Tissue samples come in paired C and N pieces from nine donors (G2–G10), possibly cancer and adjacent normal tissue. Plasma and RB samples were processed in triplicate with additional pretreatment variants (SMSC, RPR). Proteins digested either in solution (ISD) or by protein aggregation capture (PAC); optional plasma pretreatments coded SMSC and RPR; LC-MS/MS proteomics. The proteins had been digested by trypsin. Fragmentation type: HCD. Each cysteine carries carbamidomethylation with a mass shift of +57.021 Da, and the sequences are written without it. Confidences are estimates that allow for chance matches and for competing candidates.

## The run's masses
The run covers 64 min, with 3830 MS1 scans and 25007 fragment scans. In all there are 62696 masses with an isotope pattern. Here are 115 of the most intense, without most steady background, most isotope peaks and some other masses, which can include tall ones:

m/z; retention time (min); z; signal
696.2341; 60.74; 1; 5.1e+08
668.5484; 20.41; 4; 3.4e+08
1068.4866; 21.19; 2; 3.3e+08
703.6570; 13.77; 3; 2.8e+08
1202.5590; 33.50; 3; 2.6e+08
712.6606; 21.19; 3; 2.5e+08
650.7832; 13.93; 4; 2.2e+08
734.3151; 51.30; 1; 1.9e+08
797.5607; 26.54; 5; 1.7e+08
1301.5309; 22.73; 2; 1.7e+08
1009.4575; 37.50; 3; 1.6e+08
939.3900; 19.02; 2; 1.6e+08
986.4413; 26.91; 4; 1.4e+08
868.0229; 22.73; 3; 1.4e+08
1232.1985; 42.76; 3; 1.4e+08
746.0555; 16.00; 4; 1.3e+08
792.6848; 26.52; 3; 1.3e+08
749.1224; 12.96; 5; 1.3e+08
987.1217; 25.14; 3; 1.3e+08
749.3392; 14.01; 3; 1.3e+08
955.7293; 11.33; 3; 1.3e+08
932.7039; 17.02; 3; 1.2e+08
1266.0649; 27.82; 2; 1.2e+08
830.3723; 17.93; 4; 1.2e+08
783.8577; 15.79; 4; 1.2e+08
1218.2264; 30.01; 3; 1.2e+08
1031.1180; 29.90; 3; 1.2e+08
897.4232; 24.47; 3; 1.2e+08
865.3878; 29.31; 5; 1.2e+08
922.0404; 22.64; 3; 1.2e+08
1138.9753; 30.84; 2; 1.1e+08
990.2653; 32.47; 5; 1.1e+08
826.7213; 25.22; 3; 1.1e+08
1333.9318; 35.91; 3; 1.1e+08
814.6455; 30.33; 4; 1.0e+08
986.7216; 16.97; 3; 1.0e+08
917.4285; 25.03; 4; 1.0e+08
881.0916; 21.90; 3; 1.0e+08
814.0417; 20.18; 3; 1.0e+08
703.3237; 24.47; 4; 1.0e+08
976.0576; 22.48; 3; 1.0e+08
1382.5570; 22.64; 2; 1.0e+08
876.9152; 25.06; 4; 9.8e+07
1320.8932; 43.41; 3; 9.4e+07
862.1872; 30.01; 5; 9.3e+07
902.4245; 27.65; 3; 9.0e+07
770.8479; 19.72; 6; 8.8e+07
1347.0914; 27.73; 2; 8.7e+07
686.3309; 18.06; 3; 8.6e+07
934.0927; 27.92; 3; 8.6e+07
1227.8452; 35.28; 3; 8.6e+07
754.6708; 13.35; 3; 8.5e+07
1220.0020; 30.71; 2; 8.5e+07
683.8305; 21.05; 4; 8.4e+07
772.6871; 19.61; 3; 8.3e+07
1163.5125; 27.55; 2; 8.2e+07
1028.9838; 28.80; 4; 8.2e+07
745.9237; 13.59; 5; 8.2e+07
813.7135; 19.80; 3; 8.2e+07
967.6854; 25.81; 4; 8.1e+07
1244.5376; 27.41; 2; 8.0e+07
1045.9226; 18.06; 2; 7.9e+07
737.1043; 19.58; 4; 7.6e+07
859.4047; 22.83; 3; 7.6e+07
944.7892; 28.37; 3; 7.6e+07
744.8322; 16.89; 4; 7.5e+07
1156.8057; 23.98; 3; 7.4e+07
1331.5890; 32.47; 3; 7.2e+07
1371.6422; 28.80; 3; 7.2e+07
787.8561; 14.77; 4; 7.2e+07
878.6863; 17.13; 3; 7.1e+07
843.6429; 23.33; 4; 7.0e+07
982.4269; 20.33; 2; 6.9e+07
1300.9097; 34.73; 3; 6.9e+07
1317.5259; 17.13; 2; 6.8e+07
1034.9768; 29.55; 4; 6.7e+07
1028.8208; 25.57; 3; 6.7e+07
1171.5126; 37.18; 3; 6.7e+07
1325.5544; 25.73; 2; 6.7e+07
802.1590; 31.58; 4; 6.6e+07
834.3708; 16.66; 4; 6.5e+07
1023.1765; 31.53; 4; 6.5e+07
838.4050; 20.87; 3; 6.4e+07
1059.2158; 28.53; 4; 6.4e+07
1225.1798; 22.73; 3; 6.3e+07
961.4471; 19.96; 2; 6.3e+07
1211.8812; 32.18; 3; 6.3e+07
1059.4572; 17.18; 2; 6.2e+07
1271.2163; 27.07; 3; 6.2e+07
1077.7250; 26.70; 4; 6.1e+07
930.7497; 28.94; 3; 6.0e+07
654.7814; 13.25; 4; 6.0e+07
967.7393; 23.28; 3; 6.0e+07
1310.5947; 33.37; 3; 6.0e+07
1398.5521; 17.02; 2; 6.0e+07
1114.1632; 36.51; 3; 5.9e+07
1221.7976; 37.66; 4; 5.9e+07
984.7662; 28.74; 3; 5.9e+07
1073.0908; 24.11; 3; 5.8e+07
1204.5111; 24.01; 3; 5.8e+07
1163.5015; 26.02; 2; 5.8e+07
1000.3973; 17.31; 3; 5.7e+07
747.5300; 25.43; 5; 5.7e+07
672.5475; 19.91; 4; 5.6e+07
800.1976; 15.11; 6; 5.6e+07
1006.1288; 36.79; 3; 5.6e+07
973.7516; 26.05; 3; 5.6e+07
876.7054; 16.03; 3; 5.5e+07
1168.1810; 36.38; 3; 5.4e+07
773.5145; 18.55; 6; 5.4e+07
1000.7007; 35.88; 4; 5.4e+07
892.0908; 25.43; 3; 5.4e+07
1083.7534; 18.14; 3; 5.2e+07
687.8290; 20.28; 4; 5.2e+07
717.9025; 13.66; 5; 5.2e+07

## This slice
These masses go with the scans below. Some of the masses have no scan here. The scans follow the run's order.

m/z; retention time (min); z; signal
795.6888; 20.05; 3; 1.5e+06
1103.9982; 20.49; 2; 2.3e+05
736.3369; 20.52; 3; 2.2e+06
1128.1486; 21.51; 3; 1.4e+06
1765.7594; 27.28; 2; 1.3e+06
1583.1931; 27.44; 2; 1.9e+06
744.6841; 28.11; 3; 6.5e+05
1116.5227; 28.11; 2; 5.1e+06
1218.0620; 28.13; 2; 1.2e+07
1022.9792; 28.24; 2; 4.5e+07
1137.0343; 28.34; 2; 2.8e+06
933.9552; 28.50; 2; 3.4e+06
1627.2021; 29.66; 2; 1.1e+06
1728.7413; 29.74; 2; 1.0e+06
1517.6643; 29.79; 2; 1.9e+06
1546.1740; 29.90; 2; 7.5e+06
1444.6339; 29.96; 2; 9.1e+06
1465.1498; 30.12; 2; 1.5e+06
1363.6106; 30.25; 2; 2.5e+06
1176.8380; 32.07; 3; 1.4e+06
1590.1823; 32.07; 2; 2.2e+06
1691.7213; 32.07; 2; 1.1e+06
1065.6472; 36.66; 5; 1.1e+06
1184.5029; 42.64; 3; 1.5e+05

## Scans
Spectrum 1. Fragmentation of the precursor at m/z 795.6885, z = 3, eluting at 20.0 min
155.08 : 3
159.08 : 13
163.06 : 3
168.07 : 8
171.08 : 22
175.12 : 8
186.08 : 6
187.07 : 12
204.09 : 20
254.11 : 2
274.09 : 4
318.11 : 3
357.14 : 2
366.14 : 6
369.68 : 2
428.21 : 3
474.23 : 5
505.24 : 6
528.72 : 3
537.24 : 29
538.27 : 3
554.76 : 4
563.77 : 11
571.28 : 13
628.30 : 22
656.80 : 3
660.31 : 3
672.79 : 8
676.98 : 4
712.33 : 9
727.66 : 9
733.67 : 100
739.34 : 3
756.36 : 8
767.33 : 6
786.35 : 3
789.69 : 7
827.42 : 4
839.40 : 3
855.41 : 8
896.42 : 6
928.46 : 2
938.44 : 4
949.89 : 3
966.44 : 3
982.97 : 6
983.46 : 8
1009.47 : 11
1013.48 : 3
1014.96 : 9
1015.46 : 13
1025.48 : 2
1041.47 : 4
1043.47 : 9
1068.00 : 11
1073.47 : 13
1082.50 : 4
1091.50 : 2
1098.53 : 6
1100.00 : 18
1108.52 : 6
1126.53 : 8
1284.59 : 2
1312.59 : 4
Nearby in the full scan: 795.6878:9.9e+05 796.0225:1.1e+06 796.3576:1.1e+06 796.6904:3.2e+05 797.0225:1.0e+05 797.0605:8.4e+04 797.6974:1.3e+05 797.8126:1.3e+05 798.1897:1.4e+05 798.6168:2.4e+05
Fragment annotation: 175.12 -> y1, 474.23 -> y4, 571.28 -> y5, 628.30 -> y6, 756.36 -> y7, 1073.47 -> y10, 537.24 -> y10(2+), 672.79 -> y13(2+), 966.44 -> y19(2+), 1014.96 -> y20(2+), 1043.47 -> y21(2+), 1100.00 -> y22(2+), 733.67 -> y22(3+), 187.07 -> b2, 357.14 -> b4, 1041.47 -> b11, 1312.59 -> b14, 656.80 -> b14(2+), 739.34 -> y7-NH3, 369.68 -> y7-H2O(2+), 839.40 -> y8-CH4SO, 896.42 -> y9-CH4SO, 1009.47 -> y10-CH4SO, 505.24 -> y10-CH4SO(2+), 528.72 -> y10-NH3(2+), 982.97 -> y20-CH4SO(2+), 1068.00 -> y22-CH4SO(2+), 159.08 -> a2, 1013.48 -> a11, 1284.59 -> a14, 789.69 -> parent-H2O(3+), 318.11 -> internal P[Oxidation]GM[Oxidation], 538.27 -> internal P[Oxidation]GPGGR, 983.46 -> y20-CH4SO(2+) iso1, 1015.46 -> y20(2+) iso1
Best hit: GEP[Oxidation]GPGGRP[Oxidation]GFP[Oxidation]GTP[Oxidation]GM[Oxidation]QGPP[Oxidation]GER (very low, 35%)

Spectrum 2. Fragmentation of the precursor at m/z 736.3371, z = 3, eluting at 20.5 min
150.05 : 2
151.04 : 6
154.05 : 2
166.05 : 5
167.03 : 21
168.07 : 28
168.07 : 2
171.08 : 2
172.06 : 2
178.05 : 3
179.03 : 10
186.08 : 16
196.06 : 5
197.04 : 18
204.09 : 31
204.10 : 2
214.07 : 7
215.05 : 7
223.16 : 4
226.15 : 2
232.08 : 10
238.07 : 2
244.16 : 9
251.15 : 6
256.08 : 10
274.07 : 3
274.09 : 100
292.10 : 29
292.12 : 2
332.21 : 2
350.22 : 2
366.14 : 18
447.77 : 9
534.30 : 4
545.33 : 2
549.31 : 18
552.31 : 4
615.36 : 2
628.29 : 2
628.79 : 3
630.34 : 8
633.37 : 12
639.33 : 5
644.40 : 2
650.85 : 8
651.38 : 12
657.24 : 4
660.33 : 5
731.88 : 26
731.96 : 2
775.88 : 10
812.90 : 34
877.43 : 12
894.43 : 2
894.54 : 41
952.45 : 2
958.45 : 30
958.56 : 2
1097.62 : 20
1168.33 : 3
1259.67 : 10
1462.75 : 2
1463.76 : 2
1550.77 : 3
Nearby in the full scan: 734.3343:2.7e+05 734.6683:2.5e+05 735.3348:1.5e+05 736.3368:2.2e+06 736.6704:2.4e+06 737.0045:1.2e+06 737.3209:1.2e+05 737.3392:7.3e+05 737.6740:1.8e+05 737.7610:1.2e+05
Fragment annotation: 244.16 -> y2, 545.33 -> y5, 644.40 -> y6, 251.15 -> b2, 350.22 -> b3, 552.31 -> b5, 651.38 -> b6, 226.15 -> y2-H2O, 332.21 -> b3-H2O, 534.30 -> b5-H2O, 633.37 -> b6-H2O, 223.16 -> a2, 168.07 -> HexNAc-2H2O oxonium, 186.08 -> HexNAc-H2O oxonium, 204.09 -> HexNAc oxonium, 274.09 -> NeuAc-H2O oxonium, 292.10 -> NeuAc oxonium, 366.14 -> HexHexNAc oxonium, 447.77 -> Y0(2+), 549.31 -> Y1(2+), 657.24 -> HexHexNAcNeuAc oxonium, 894.54 -> Y0, 1097.62 -> Y1
Best hit: HLVTTVPK with O-linked sugar of composition HexNAc2Hex2NeuAc2 (+1312.455 Da) (unlocalised) (fairly high, 90%)

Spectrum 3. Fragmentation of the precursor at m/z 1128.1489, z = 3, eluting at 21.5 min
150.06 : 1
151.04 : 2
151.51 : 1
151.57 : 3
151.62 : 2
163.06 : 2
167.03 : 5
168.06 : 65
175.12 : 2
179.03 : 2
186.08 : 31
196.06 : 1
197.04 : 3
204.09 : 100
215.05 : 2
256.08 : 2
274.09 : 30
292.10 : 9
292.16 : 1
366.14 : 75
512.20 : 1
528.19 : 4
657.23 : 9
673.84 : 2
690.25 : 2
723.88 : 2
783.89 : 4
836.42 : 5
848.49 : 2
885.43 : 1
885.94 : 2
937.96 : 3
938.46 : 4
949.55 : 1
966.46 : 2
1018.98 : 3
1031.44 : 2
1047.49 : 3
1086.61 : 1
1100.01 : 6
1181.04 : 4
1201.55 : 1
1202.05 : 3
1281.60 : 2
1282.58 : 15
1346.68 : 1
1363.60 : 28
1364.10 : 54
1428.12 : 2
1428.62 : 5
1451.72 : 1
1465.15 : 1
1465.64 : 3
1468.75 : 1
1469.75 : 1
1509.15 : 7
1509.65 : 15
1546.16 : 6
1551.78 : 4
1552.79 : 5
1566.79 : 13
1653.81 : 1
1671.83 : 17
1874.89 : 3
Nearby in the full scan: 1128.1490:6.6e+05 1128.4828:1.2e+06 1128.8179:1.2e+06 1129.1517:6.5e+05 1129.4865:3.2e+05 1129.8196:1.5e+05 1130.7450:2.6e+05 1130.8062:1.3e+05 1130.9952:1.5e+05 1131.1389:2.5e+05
Fragment annotation: 175.12 -> y1, 848.49 -> y7, 949.55 -> y8, 1086.61 -> y9, 168.06 -> HexNAc-2H2O oxonium, 186.08 -> HexNAc-H2O oxonium, 204.09 -> HexNAc oxonium, 274.09 -> NeuAc-H2O oxonium, 292.10 -> NeuAc oxonium, 366.14 -> HexHexNAc oxonium, 512.20 -> HexHexNAcFuc oxonium, 528.19 -> Hex2HexNAc oxonium, 657.23 -> HexHexNAcNeuAc oxonium, 783.89 -> Y1(2+), 885.43 -> Y2(2+), 966.46 -> Y3(2+), 1047.49 -> Y4(2+), 1566.79 -> Y1, 885.94 -> Y2(2+) iso1
Best hit: YN[Glycan:HexNAc3Hex6Fuc1NeuAc1]HTGQVIIYR (fairly high, 90%)

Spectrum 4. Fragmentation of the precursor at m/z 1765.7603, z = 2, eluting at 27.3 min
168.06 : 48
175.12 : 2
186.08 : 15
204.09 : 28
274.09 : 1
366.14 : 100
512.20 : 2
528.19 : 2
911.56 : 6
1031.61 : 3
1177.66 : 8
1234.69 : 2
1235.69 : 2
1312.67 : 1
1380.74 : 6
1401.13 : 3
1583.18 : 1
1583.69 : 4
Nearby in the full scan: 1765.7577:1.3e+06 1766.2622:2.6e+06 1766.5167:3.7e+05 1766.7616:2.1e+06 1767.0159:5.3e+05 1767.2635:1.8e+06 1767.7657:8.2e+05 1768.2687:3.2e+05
Fragment annotation: -
Best hit: not identified

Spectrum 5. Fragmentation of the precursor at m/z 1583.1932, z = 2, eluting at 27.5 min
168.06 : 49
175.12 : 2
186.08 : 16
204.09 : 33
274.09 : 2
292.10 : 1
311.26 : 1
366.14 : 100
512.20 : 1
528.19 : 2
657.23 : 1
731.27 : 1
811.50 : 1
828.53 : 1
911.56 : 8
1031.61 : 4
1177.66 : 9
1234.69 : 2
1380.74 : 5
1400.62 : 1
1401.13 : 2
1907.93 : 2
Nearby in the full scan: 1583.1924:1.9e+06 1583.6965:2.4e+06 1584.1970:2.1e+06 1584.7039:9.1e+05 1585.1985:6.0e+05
Fragment annotation: -
Best hit: no confident match

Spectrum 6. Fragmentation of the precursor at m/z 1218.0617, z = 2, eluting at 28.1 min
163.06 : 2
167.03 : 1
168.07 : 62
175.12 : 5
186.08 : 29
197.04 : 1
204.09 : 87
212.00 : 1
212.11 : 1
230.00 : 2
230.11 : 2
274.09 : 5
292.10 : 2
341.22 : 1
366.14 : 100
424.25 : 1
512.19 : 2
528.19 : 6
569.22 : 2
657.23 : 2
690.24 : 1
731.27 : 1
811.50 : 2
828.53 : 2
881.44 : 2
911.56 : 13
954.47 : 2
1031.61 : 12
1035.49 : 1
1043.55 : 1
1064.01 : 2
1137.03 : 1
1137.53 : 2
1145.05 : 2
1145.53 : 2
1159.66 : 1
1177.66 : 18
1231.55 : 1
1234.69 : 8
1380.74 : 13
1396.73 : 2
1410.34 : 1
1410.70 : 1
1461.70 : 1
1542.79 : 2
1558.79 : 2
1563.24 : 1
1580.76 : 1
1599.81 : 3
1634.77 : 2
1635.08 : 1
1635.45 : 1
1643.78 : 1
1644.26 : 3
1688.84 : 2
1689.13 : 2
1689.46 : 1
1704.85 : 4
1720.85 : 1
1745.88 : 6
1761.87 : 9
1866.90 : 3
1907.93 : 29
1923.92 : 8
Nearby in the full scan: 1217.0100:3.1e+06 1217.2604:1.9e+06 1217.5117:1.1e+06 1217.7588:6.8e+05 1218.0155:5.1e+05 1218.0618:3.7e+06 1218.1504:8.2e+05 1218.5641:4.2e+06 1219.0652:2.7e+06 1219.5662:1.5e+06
Fragment annotation: 175.12 -> y1, 341.22 -> b3, 168.07 -> HexNAc-2H2O oxonium, 186.08 -> HexNAc-H2O oxonium, 204.09 -> HexNAc oxonium, 366.14 -> HexHexNAc oxonium, 512.19 -> HexHexNAcFuc oxonium, 528.19 -> Hex2HexNAc oxonium, 828.53 -> Y0, 1031.61 -> Y1, 1177.66 -> Y1+Fuc, 1234.69 -> Y2, 1380.74 -> Y2+Fuc, 1396.73 -> Y3, 1558.79 -> Y4, 1720.85 -> Y5
Best hit: LLNLTVR carrying about 1607 Da of N-glycan of unsettled composition (fairly high, 90%)

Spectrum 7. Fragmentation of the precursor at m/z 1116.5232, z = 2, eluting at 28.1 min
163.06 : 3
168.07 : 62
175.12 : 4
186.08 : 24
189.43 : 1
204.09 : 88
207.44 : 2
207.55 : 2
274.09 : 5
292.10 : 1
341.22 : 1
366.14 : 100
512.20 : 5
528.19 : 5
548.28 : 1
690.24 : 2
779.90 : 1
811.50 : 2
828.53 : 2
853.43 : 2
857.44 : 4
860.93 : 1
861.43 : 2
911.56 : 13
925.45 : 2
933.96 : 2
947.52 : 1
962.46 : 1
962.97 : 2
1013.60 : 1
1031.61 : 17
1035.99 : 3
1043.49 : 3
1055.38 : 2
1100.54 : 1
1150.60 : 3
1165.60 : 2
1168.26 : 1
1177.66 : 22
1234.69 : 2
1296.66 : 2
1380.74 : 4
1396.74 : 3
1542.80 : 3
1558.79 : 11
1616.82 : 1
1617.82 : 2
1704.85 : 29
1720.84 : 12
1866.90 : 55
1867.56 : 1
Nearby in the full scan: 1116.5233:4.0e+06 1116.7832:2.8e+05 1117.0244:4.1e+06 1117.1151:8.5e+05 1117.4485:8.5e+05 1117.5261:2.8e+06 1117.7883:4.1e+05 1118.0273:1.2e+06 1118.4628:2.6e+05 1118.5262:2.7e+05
Fragment annotation: 175.12 -> y1, 341.22 -> b3, 168.07 -> HexNAc-2H2O oxonium, 186.08 -> HexNAc-H2O oxonium, 204.09 -> HexNAc oxonium, 366.14 -> HexHexNAc oxonium, 512.20 -> HexHexNAcFuc oxonium, 528.19 -> Hex2HexNAc oxonium, 779.90 -> Y4(2+), 828.53 -> Y0, 860.93 -> Y5(2+), 1031.61 -> Y1, 1177.66 -> Y1+Fuc, 1234.69 -> Y2, 1380.74 -> Y2+Fuc, 1396.74 -> Y3, 1558.79 -> Y4, 1720.84 -> Y5, 861.43 -> Y5(2+) iso1
Best hit: LLNLTVR with an N-glycan of about 1404 Da, composition not settled (fairly high, 90%)

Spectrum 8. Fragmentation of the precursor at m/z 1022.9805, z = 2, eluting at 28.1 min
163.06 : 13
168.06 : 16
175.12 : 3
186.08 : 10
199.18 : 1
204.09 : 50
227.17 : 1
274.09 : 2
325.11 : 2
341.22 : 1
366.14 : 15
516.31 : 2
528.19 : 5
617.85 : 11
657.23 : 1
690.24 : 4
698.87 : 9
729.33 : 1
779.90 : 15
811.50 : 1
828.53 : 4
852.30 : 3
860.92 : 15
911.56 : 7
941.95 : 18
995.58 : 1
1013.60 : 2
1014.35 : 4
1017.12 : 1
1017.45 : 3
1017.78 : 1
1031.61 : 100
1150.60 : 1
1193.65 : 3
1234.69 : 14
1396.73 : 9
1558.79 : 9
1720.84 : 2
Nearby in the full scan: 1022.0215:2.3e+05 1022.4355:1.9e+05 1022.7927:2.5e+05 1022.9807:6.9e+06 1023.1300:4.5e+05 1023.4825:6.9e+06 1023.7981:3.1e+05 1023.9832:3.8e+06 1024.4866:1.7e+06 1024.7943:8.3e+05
Fragment annotation: 175.12 -> y1, 227.17 -> b2, 341.22 -> b3, 199.18 -> a2, 168.06 -> HexNAc-2H2O oxonium, 186.08 -> HexNAc-H2O oxonium, 204.09 -> HexNAc oxonium, 366.14 -> HexHexNAc oxonium, 516.31 -> Y1(2+), 528.19 -> Hex2HexNAc oxonium, 617.85 -> Y2(2+), 698.87 -> Y3(2+), 779.90 -> Y4(2+), 828.53 -> Y0, 860.92 -> Y5(2+), 1031.61 -> Y1, 1234.69 -> Y2, 1396.73 -> Y3, 1558.79 -> Y4, 1720.84 -> Y5
Best hit: LLN[Glycan:HexNAc2Hex5]LTVR (fairly high, 90%)

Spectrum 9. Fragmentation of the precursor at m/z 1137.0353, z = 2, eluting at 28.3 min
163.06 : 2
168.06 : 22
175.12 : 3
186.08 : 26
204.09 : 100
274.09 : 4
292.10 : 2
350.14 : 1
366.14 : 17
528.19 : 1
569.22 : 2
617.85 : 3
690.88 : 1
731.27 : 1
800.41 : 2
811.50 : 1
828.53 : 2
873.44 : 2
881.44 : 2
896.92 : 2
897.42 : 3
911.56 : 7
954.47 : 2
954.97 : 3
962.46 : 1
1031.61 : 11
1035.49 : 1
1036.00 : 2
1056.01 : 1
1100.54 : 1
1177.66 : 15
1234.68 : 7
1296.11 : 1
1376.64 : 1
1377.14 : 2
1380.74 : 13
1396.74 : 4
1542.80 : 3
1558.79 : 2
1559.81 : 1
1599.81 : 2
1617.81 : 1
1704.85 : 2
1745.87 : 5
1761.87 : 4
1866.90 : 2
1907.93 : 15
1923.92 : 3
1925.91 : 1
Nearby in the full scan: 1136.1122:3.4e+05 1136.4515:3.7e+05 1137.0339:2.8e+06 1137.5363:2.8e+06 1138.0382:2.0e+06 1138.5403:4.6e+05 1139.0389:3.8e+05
Fragment annotation: -
Best hit: none found

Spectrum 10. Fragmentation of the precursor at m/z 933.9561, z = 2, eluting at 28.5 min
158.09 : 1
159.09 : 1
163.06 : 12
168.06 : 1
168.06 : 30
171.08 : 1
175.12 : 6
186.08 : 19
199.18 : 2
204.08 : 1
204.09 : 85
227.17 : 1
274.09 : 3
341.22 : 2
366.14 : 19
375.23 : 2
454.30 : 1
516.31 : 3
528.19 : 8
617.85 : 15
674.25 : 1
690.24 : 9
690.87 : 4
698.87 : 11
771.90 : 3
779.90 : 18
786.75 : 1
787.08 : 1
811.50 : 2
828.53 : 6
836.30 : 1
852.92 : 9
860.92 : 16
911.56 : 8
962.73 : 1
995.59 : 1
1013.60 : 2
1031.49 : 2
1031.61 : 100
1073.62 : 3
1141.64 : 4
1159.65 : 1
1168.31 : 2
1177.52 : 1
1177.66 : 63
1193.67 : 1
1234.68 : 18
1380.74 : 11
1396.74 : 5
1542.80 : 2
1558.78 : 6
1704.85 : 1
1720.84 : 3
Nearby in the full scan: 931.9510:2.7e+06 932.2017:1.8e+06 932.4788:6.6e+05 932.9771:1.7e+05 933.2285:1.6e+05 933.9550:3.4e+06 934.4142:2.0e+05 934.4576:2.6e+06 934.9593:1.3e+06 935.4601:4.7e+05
Fragment annotation: 175.12 -> y1, 375.23 -> y3, 227.17 -> b2, 341.22 -> b3, 454.30 -> b4, 158.09 -> y1-NH3, 199.18 -> a2, 168.06 -> HexNAc-2H2O oxonium, 186.08 -> HexNAc-H2O oxonium, 204.09 -> HexNAc oxonium, 366.14 -> HexHexNAc oxonium, 516.31 -> Y1(2+), 528.19 -> Hex2HexNAc oxonium, 617.85 -> Y2(2+), 690.87 -> Y2+Fuc(2+), 698.87 -> Y3(2+), 779.90 -> Y4(2+), 828.53 -> Y0, 860.92 -> Y5(2+), 1031.61 -> Y1, 1177.66 -> Y1+Fuc, 1234.68 -> Y2, 1380.74 -> Y2+Fuc, 1396.74 -> Y3, 1558.78 -> Y4, 1720.84 -> Y5
Best hit: LLN[Glycan:HexNAc2Hex3Fuc1]LTVR (fairly high, 90%)

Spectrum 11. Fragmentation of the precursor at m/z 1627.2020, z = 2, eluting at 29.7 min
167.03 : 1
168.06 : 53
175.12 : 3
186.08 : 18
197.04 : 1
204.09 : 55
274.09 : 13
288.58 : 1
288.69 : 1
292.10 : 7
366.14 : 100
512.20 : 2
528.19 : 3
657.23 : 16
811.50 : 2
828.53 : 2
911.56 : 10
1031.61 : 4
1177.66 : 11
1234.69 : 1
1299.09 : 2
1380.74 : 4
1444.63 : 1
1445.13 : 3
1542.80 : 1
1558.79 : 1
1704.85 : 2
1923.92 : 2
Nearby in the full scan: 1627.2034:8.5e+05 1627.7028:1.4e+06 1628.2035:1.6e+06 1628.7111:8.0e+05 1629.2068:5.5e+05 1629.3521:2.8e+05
Fragment annotation: -
Best hit: no reliable match

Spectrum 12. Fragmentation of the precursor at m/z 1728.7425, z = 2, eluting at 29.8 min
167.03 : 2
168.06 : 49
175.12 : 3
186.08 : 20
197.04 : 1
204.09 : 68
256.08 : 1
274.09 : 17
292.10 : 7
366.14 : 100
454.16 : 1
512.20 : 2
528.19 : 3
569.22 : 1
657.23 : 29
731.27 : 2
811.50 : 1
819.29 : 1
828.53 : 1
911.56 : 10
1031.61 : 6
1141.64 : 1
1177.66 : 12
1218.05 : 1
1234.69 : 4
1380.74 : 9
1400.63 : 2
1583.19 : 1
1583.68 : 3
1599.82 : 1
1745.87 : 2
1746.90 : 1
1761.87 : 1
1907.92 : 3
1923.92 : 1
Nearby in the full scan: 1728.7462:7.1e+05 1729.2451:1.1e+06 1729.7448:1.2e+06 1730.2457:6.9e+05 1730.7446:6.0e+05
Fragment annotation: -
Best hit: no reliable match

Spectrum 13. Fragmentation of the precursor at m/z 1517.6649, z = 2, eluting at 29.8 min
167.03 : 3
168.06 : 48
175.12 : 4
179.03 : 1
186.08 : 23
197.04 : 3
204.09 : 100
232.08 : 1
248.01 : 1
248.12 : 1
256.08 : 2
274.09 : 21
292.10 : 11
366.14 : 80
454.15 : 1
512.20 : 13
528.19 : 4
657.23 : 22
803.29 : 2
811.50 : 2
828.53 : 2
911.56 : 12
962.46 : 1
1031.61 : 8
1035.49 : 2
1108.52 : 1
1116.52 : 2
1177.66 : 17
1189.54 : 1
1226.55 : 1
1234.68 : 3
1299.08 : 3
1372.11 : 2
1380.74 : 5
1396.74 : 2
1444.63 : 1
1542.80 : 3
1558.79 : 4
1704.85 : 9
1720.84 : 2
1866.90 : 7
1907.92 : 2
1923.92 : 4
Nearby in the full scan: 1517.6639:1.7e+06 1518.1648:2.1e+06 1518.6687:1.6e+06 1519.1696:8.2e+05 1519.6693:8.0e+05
Fragment annotation: -
Best hit: unassigned

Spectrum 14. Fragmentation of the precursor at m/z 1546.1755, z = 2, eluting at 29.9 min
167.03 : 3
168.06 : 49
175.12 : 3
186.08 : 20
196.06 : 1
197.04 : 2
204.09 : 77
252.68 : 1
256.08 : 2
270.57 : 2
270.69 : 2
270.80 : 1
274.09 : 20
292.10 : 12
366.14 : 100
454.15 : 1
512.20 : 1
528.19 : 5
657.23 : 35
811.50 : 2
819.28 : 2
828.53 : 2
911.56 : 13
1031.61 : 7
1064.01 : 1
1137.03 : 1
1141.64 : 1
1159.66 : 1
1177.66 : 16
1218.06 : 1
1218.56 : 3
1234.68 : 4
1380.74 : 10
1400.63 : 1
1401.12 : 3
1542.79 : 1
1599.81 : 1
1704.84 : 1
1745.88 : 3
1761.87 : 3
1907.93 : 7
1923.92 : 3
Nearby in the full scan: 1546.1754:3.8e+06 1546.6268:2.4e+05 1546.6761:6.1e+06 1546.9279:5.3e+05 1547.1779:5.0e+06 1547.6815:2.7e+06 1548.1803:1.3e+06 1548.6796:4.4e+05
Fragment annotation: -
Best hit: no confident match

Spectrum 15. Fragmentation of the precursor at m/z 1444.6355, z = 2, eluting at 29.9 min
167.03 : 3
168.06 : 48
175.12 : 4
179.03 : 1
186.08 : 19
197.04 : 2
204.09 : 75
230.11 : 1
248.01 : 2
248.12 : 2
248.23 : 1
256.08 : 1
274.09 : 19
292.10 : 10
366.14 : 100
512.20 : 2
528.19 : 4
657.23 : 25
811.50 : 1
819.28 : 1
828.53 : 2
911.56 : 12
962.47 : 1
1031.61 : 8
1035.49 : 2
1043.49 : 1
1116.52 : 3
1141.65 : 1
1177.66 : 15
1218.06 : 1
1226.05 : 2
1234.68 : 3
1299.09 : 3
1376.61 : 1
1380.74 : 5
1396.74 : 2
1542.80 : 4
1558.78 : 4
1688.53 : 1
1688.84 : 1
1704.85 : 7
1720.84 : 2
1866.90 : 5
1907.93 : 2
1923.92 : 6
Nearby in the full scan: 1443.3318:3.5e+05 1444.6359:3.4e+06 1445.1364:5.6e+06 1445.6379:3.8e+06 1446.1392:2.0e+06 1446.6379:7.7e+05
Fragment annotation: -
Best hit: no reliable match

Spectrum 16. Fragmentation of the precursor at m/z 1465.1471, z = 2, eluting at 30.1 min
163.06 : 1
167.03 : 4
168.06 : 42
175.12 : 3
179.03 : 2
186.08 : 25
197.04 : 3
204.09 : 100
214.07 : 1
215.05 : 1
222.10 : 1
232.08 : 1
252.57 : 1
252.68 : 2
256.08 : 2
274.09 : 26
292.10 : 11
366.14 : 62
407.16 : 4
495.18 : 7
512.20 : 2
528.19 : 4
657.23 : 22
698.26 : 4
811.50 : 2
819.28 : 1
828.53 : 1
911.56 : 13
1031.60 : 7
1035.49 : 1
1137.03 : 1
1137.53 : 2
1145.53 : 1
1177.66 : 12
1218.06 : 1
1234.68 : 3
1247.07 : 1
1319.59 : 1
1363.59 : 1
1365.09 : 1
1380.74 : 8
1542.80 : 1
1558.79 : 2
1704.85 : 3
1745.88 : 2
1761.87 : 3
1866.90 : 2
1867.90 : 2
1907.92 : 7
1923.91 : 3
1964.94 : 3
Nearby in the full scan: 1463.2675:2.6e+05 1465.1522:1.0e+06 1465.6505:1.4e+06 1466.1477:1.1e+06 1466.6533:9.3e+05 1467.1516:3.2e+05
Fragment annotation: -
Best hit: not identified

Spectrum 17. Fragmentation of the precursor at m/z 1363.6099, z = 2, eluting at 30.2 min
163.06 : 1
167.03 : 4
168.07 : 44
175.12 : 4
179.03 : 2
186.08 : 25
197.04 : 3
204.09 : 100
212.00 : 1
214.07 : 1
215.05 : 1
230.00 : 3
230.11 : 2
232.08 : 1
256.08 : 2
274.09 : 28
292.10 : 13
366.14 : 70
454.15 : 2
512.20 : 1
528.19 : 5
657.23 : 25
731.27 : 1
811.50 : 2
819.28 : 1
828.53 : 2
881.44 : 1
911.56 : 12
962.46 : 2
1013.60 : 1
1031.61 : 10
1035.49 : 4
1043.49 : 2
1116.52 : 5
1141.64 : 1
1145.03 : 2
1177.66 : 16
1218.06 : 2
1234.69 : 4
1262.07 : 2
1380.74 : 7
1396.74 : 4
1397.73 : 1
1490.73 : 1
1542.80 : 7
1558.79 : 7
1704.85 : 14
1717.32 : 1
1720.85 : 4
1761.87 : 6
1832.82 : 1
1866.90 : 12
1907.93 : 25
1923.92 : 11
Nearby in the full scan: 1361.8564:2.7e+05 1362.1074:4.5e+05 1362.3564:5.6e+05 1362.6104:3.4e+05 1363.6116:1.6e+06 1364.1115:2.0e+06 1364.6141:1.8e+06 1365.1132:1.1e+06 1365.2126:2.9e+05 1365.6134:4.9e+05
Fragment annotation: -
Best hit: none found

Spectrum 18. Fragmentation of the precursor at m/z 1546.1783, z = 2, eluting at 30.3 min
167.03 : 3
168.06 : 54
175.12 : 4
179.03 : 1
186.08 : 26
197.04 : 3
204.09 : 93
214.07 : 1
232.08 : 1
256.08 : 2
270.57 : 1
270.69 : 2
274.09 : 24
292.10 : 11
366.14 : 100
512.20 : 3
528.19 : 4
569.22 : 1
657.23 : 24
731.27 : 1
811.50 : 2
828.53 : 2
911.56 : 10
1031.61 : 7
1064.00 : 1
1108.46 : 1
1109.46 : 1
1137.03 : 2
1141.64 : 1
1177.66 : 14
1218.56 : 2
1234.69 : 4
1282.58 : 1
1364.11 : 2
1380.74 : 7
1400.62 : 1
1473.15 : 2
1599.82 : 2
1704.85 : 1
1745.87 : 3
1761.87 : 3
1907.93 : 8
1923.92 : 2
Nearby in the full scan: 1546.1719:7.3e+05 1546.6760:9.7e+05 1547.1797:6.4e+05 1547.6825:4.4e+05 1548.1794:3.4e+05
Fragment annotation: -
Best hit: unknown

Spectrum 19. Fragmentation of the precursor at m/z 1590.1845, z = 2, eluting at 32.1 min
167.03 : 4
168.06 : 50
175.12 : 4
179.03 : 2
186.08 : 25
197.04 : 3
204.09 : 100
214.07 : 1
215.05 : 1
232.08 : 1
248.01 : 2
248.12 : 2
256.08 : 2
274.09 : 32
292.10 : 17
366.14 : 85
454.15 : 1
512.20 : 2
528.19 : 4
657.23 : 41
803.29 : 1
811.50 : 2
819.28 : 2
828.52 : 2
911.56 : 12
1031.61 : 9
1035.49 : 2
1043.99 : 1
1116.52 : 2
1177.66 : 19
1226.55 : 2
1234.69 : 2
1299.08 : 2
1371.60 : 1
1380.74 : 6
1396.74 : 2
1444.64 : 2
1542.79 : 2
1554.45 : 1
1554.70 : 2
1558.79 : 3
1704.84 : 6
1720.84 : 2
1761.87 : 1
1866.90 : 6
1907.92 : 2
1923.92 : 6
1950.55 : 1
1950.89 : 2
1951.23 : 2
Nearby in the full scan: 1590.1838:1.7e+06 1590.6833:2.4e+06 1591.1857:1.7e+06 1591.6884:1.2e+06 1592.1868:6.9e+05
Fragment annotation: -
Best hit: unidentified

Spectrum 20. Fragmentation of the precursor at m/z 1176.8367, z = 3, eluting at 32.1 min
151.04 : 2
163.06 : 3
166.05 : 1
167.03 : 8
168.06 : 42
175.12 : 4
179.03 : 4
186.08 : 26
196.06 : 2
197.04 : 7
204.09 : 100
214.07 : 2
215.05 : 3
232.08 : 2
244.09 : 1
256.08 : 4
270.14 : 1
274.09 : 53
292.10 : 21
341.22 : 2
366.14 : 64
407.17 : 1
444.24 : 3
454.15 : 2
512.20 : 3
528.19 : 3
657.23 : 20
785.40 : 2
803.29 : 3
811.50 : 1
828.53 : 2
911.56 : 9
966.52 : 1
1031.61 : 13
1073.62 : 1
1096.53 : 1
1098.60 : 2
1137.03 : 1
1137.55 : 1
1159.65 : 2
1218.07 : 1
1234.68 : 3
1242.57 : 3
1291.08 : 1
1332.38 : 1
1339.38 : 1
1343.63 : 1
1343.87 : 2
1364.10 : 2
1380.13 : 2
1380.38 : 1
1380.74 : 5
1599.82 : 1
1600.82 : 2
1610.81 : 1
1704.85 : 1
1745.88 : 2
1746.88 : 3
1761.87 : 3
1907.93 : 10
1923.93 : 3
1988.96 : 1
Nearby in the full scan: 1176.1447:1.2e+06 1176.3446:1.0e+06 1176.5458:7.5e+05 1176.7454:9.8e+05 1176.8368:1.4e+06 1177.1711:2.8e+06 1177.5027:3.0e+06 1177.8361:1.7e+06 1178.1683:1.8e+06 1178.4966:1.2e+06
Fragment annotation: 175.12 -> y1, 341.22 -> b3, 168.06 -> HexNAc-2H2O oxonium, 186.08 -> HexNAc-H2O oxonium, 204.09 -> HexNAc oxonium, 274.09 -> NeuAc-H2O oxonium, 292.10 -> NeuAc oxonium, 366.14 -> HexHexNAc oxonium, 512.20 -> HexHexNAcFuc oxonium, 528.19 -> Hex2HexNAc oxonium, 657.23 -> HexHexNAcNeuAc oxonium, 828.53 -> Y0, 1031.61 -> Y1, 1234.68 -> Y2, 1380.74 -> Y2+Fuc
Best hit: LLNLTVR, glycosylated (about 2700 Da of glycan, composition uncertain) (fairly high, 90%)

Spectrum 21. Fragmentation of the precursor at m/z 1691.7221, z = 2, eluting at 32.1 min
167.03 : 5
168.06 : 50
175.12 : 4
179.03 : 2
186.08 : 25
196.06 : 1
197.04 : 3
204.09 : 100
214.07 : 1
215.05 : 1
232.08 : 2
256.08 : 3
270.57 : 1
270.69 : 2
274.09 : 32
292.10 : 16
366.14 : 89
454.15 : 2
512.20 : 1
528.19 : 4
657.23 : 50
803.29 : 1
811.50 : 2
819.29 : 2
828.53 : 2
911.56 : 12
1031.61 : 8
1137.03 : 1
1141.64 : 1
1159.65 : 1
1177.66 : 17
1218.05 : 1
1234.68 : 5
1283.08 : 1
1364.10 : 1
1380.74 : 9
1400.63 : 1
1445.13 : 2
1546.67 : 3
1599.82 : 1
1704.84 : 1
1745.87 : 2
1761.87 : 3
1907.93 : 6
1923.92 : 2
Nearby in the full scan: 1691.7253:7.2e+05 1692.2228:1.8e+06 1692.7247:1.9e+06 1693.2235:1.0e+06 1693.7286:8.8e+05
Fragment annotation: -
Best hit: not identified

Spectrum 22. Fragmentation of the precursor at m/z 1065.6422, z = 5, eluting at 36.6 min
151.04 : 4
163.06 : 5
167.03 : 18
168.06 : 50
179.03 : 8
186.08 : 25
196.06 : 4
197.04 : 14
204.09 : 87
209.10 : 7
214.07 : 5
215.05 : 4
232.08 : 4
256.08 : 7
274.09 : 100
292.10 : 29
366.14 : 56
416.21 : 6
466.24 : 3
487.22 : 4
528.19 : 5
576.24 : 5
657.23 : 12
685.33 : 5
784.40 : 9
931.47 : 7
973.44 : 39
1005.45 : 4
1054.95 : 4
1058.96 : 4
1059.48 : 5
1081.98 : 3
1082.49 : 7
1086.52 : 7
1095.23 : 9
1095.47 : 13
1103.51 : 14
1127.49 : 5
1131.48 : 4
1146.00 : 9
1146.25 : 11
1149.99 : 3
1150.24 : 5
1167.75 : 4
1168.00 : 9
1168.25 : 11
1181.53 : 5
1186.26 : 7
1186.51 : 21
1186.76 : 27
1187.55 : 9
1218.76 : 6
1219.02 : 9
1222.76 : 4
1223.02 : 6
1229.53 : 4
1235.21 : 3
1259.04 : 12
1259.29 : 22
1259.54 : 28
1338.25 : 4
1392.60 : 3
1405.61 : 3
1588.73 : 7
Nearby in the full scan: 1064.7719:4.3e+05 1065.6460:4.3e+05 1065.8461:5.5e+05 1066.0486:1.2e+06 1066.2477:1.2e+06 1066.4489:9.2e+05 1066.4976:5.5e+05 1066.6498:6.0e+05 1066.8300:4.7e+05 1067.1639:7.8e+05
Fragment annotation: -
Best hit: unassigned

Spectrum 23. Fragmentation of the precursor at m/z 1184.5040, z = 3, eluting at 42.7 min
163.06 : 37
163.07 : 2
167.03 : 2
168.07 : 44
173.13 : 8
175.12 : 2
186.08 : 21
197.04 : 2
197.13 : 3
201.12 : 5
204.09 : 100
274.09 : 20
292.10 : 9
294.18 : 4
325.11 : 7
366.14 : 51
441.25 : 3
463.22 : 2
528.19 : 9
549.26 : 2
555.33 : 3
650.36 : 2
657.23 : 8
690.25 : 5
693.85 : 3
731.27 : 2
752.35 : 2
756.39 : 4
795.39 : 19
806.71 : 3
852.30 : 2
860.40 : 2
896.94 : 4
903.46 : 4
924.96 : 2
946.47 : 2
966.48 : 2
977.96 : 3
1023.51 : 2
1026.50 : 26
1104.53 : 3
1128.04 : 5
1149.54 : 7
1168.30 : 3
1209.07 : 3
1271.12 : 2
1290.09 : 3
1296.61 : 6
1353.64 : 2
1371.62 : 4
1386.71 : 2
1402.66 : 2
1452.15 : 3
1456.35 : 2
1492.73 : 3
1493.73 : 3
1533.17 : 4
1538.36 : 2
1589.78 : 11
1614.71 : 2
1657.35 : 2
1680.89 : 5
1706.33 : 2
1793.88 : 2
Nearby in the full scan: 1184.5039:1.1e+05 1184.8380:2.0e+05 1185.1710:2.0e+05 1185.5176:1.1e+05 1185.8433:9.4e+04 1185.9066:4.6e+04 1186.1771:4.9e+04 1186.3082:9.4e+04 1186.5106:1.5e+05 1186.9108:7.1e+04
Fragment annotation: 175.12 -> y1, 946.47 -> y8, 1386.71 -> y12, 693.85 -> y12(2+), 201.12 -> b2, 463.22 -> b4, 756.39 -> b7, 903.46 -> b8, 173.13 -> a2, 168.07 -> HexNAc-2H2O oxonium, 186.08 -> HexNAc-H2O oxonium, 204.09 -> HexNAc oxonium, 366.14 -> HexHexNAc oxonium, 528.19 -> Hex2HexNAc oxonium, 752.35 -> Y2(3+), 860.40 -> Y4(3+), 924.96 -> Y0(2+), 1026.50 -> Y1(2+), 1128.04 -> Y2(2+), 1209.07 -> Y3(2+), 1290.09 -> Y4(2+), 197.13 -> internal PV, 294.18 -> internal PPV, 441.25 -> internal PPVF
Best hit: SIFDPPVFPVCMLGNR carrying about 1703 Da of N-glycan of unsettled composition (fairly high, 90%)

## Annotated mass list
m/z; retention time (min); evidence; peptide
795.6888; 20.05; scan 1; GEP[Oxidation]GPGGRP[Oxidation]GFP[Oxidation]GTP[Oxidation]GM[Oxidation]QGPP[Oxidation]GER (only a guess)
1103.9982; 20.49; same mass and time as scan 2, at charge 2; HLVTTVPK and O-linked sugar of composition HexNAc2Hex2NeuAc2 (+1312.455 Da), position not fixed by the fragments
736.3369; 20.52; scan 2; HLVTTVPK, carrying O-linked sugar of composition HexNAc2Hex2NeuAc2 (+1312.455 Da) at an undetermined site
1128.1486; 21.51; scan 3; YN[Glycan:HexNAc3Hex6Fuc1NeuAc1]HTGQVIIYR
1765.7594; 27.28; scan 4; no label
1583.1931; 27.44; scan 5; no label
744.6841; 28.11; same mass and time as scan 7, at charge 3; LLNLTVR plus an N-glycan near 1404 Da; its composition is open
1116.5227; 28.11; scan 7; LLNLTVR plus an N-glycan near 1404 Da; its composition is open
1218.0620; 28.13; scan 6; LLNLTVR with an N-glycan of about 1607 Da, composition not settled
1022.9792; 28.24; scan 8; LLN[Glycan:HexNAc2Hex5]LTVR
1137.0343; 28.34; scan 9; no label
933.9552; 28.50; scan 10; LLN[Glycan:HexNAc2Hex3Fuc1]LTVR
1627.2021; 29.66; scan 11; no label
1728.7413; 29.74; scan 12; no label
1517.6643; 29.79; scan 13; no label
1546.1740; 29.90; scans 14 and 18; no label
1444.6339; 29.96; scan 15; no label
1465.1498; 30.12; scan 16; no label
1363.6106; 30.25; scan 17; no label
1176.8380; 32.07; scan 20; LLNLTVR carrying about 2700 Da of N-glycan of unsettled composition
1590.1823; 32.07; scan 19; no label
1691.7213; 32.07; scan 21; no label
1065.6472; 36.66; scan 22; no label
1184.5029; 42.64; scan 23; SIFDPPVFPVCMLGNR carrying about 1703 Da of N-glycan of unsettled composition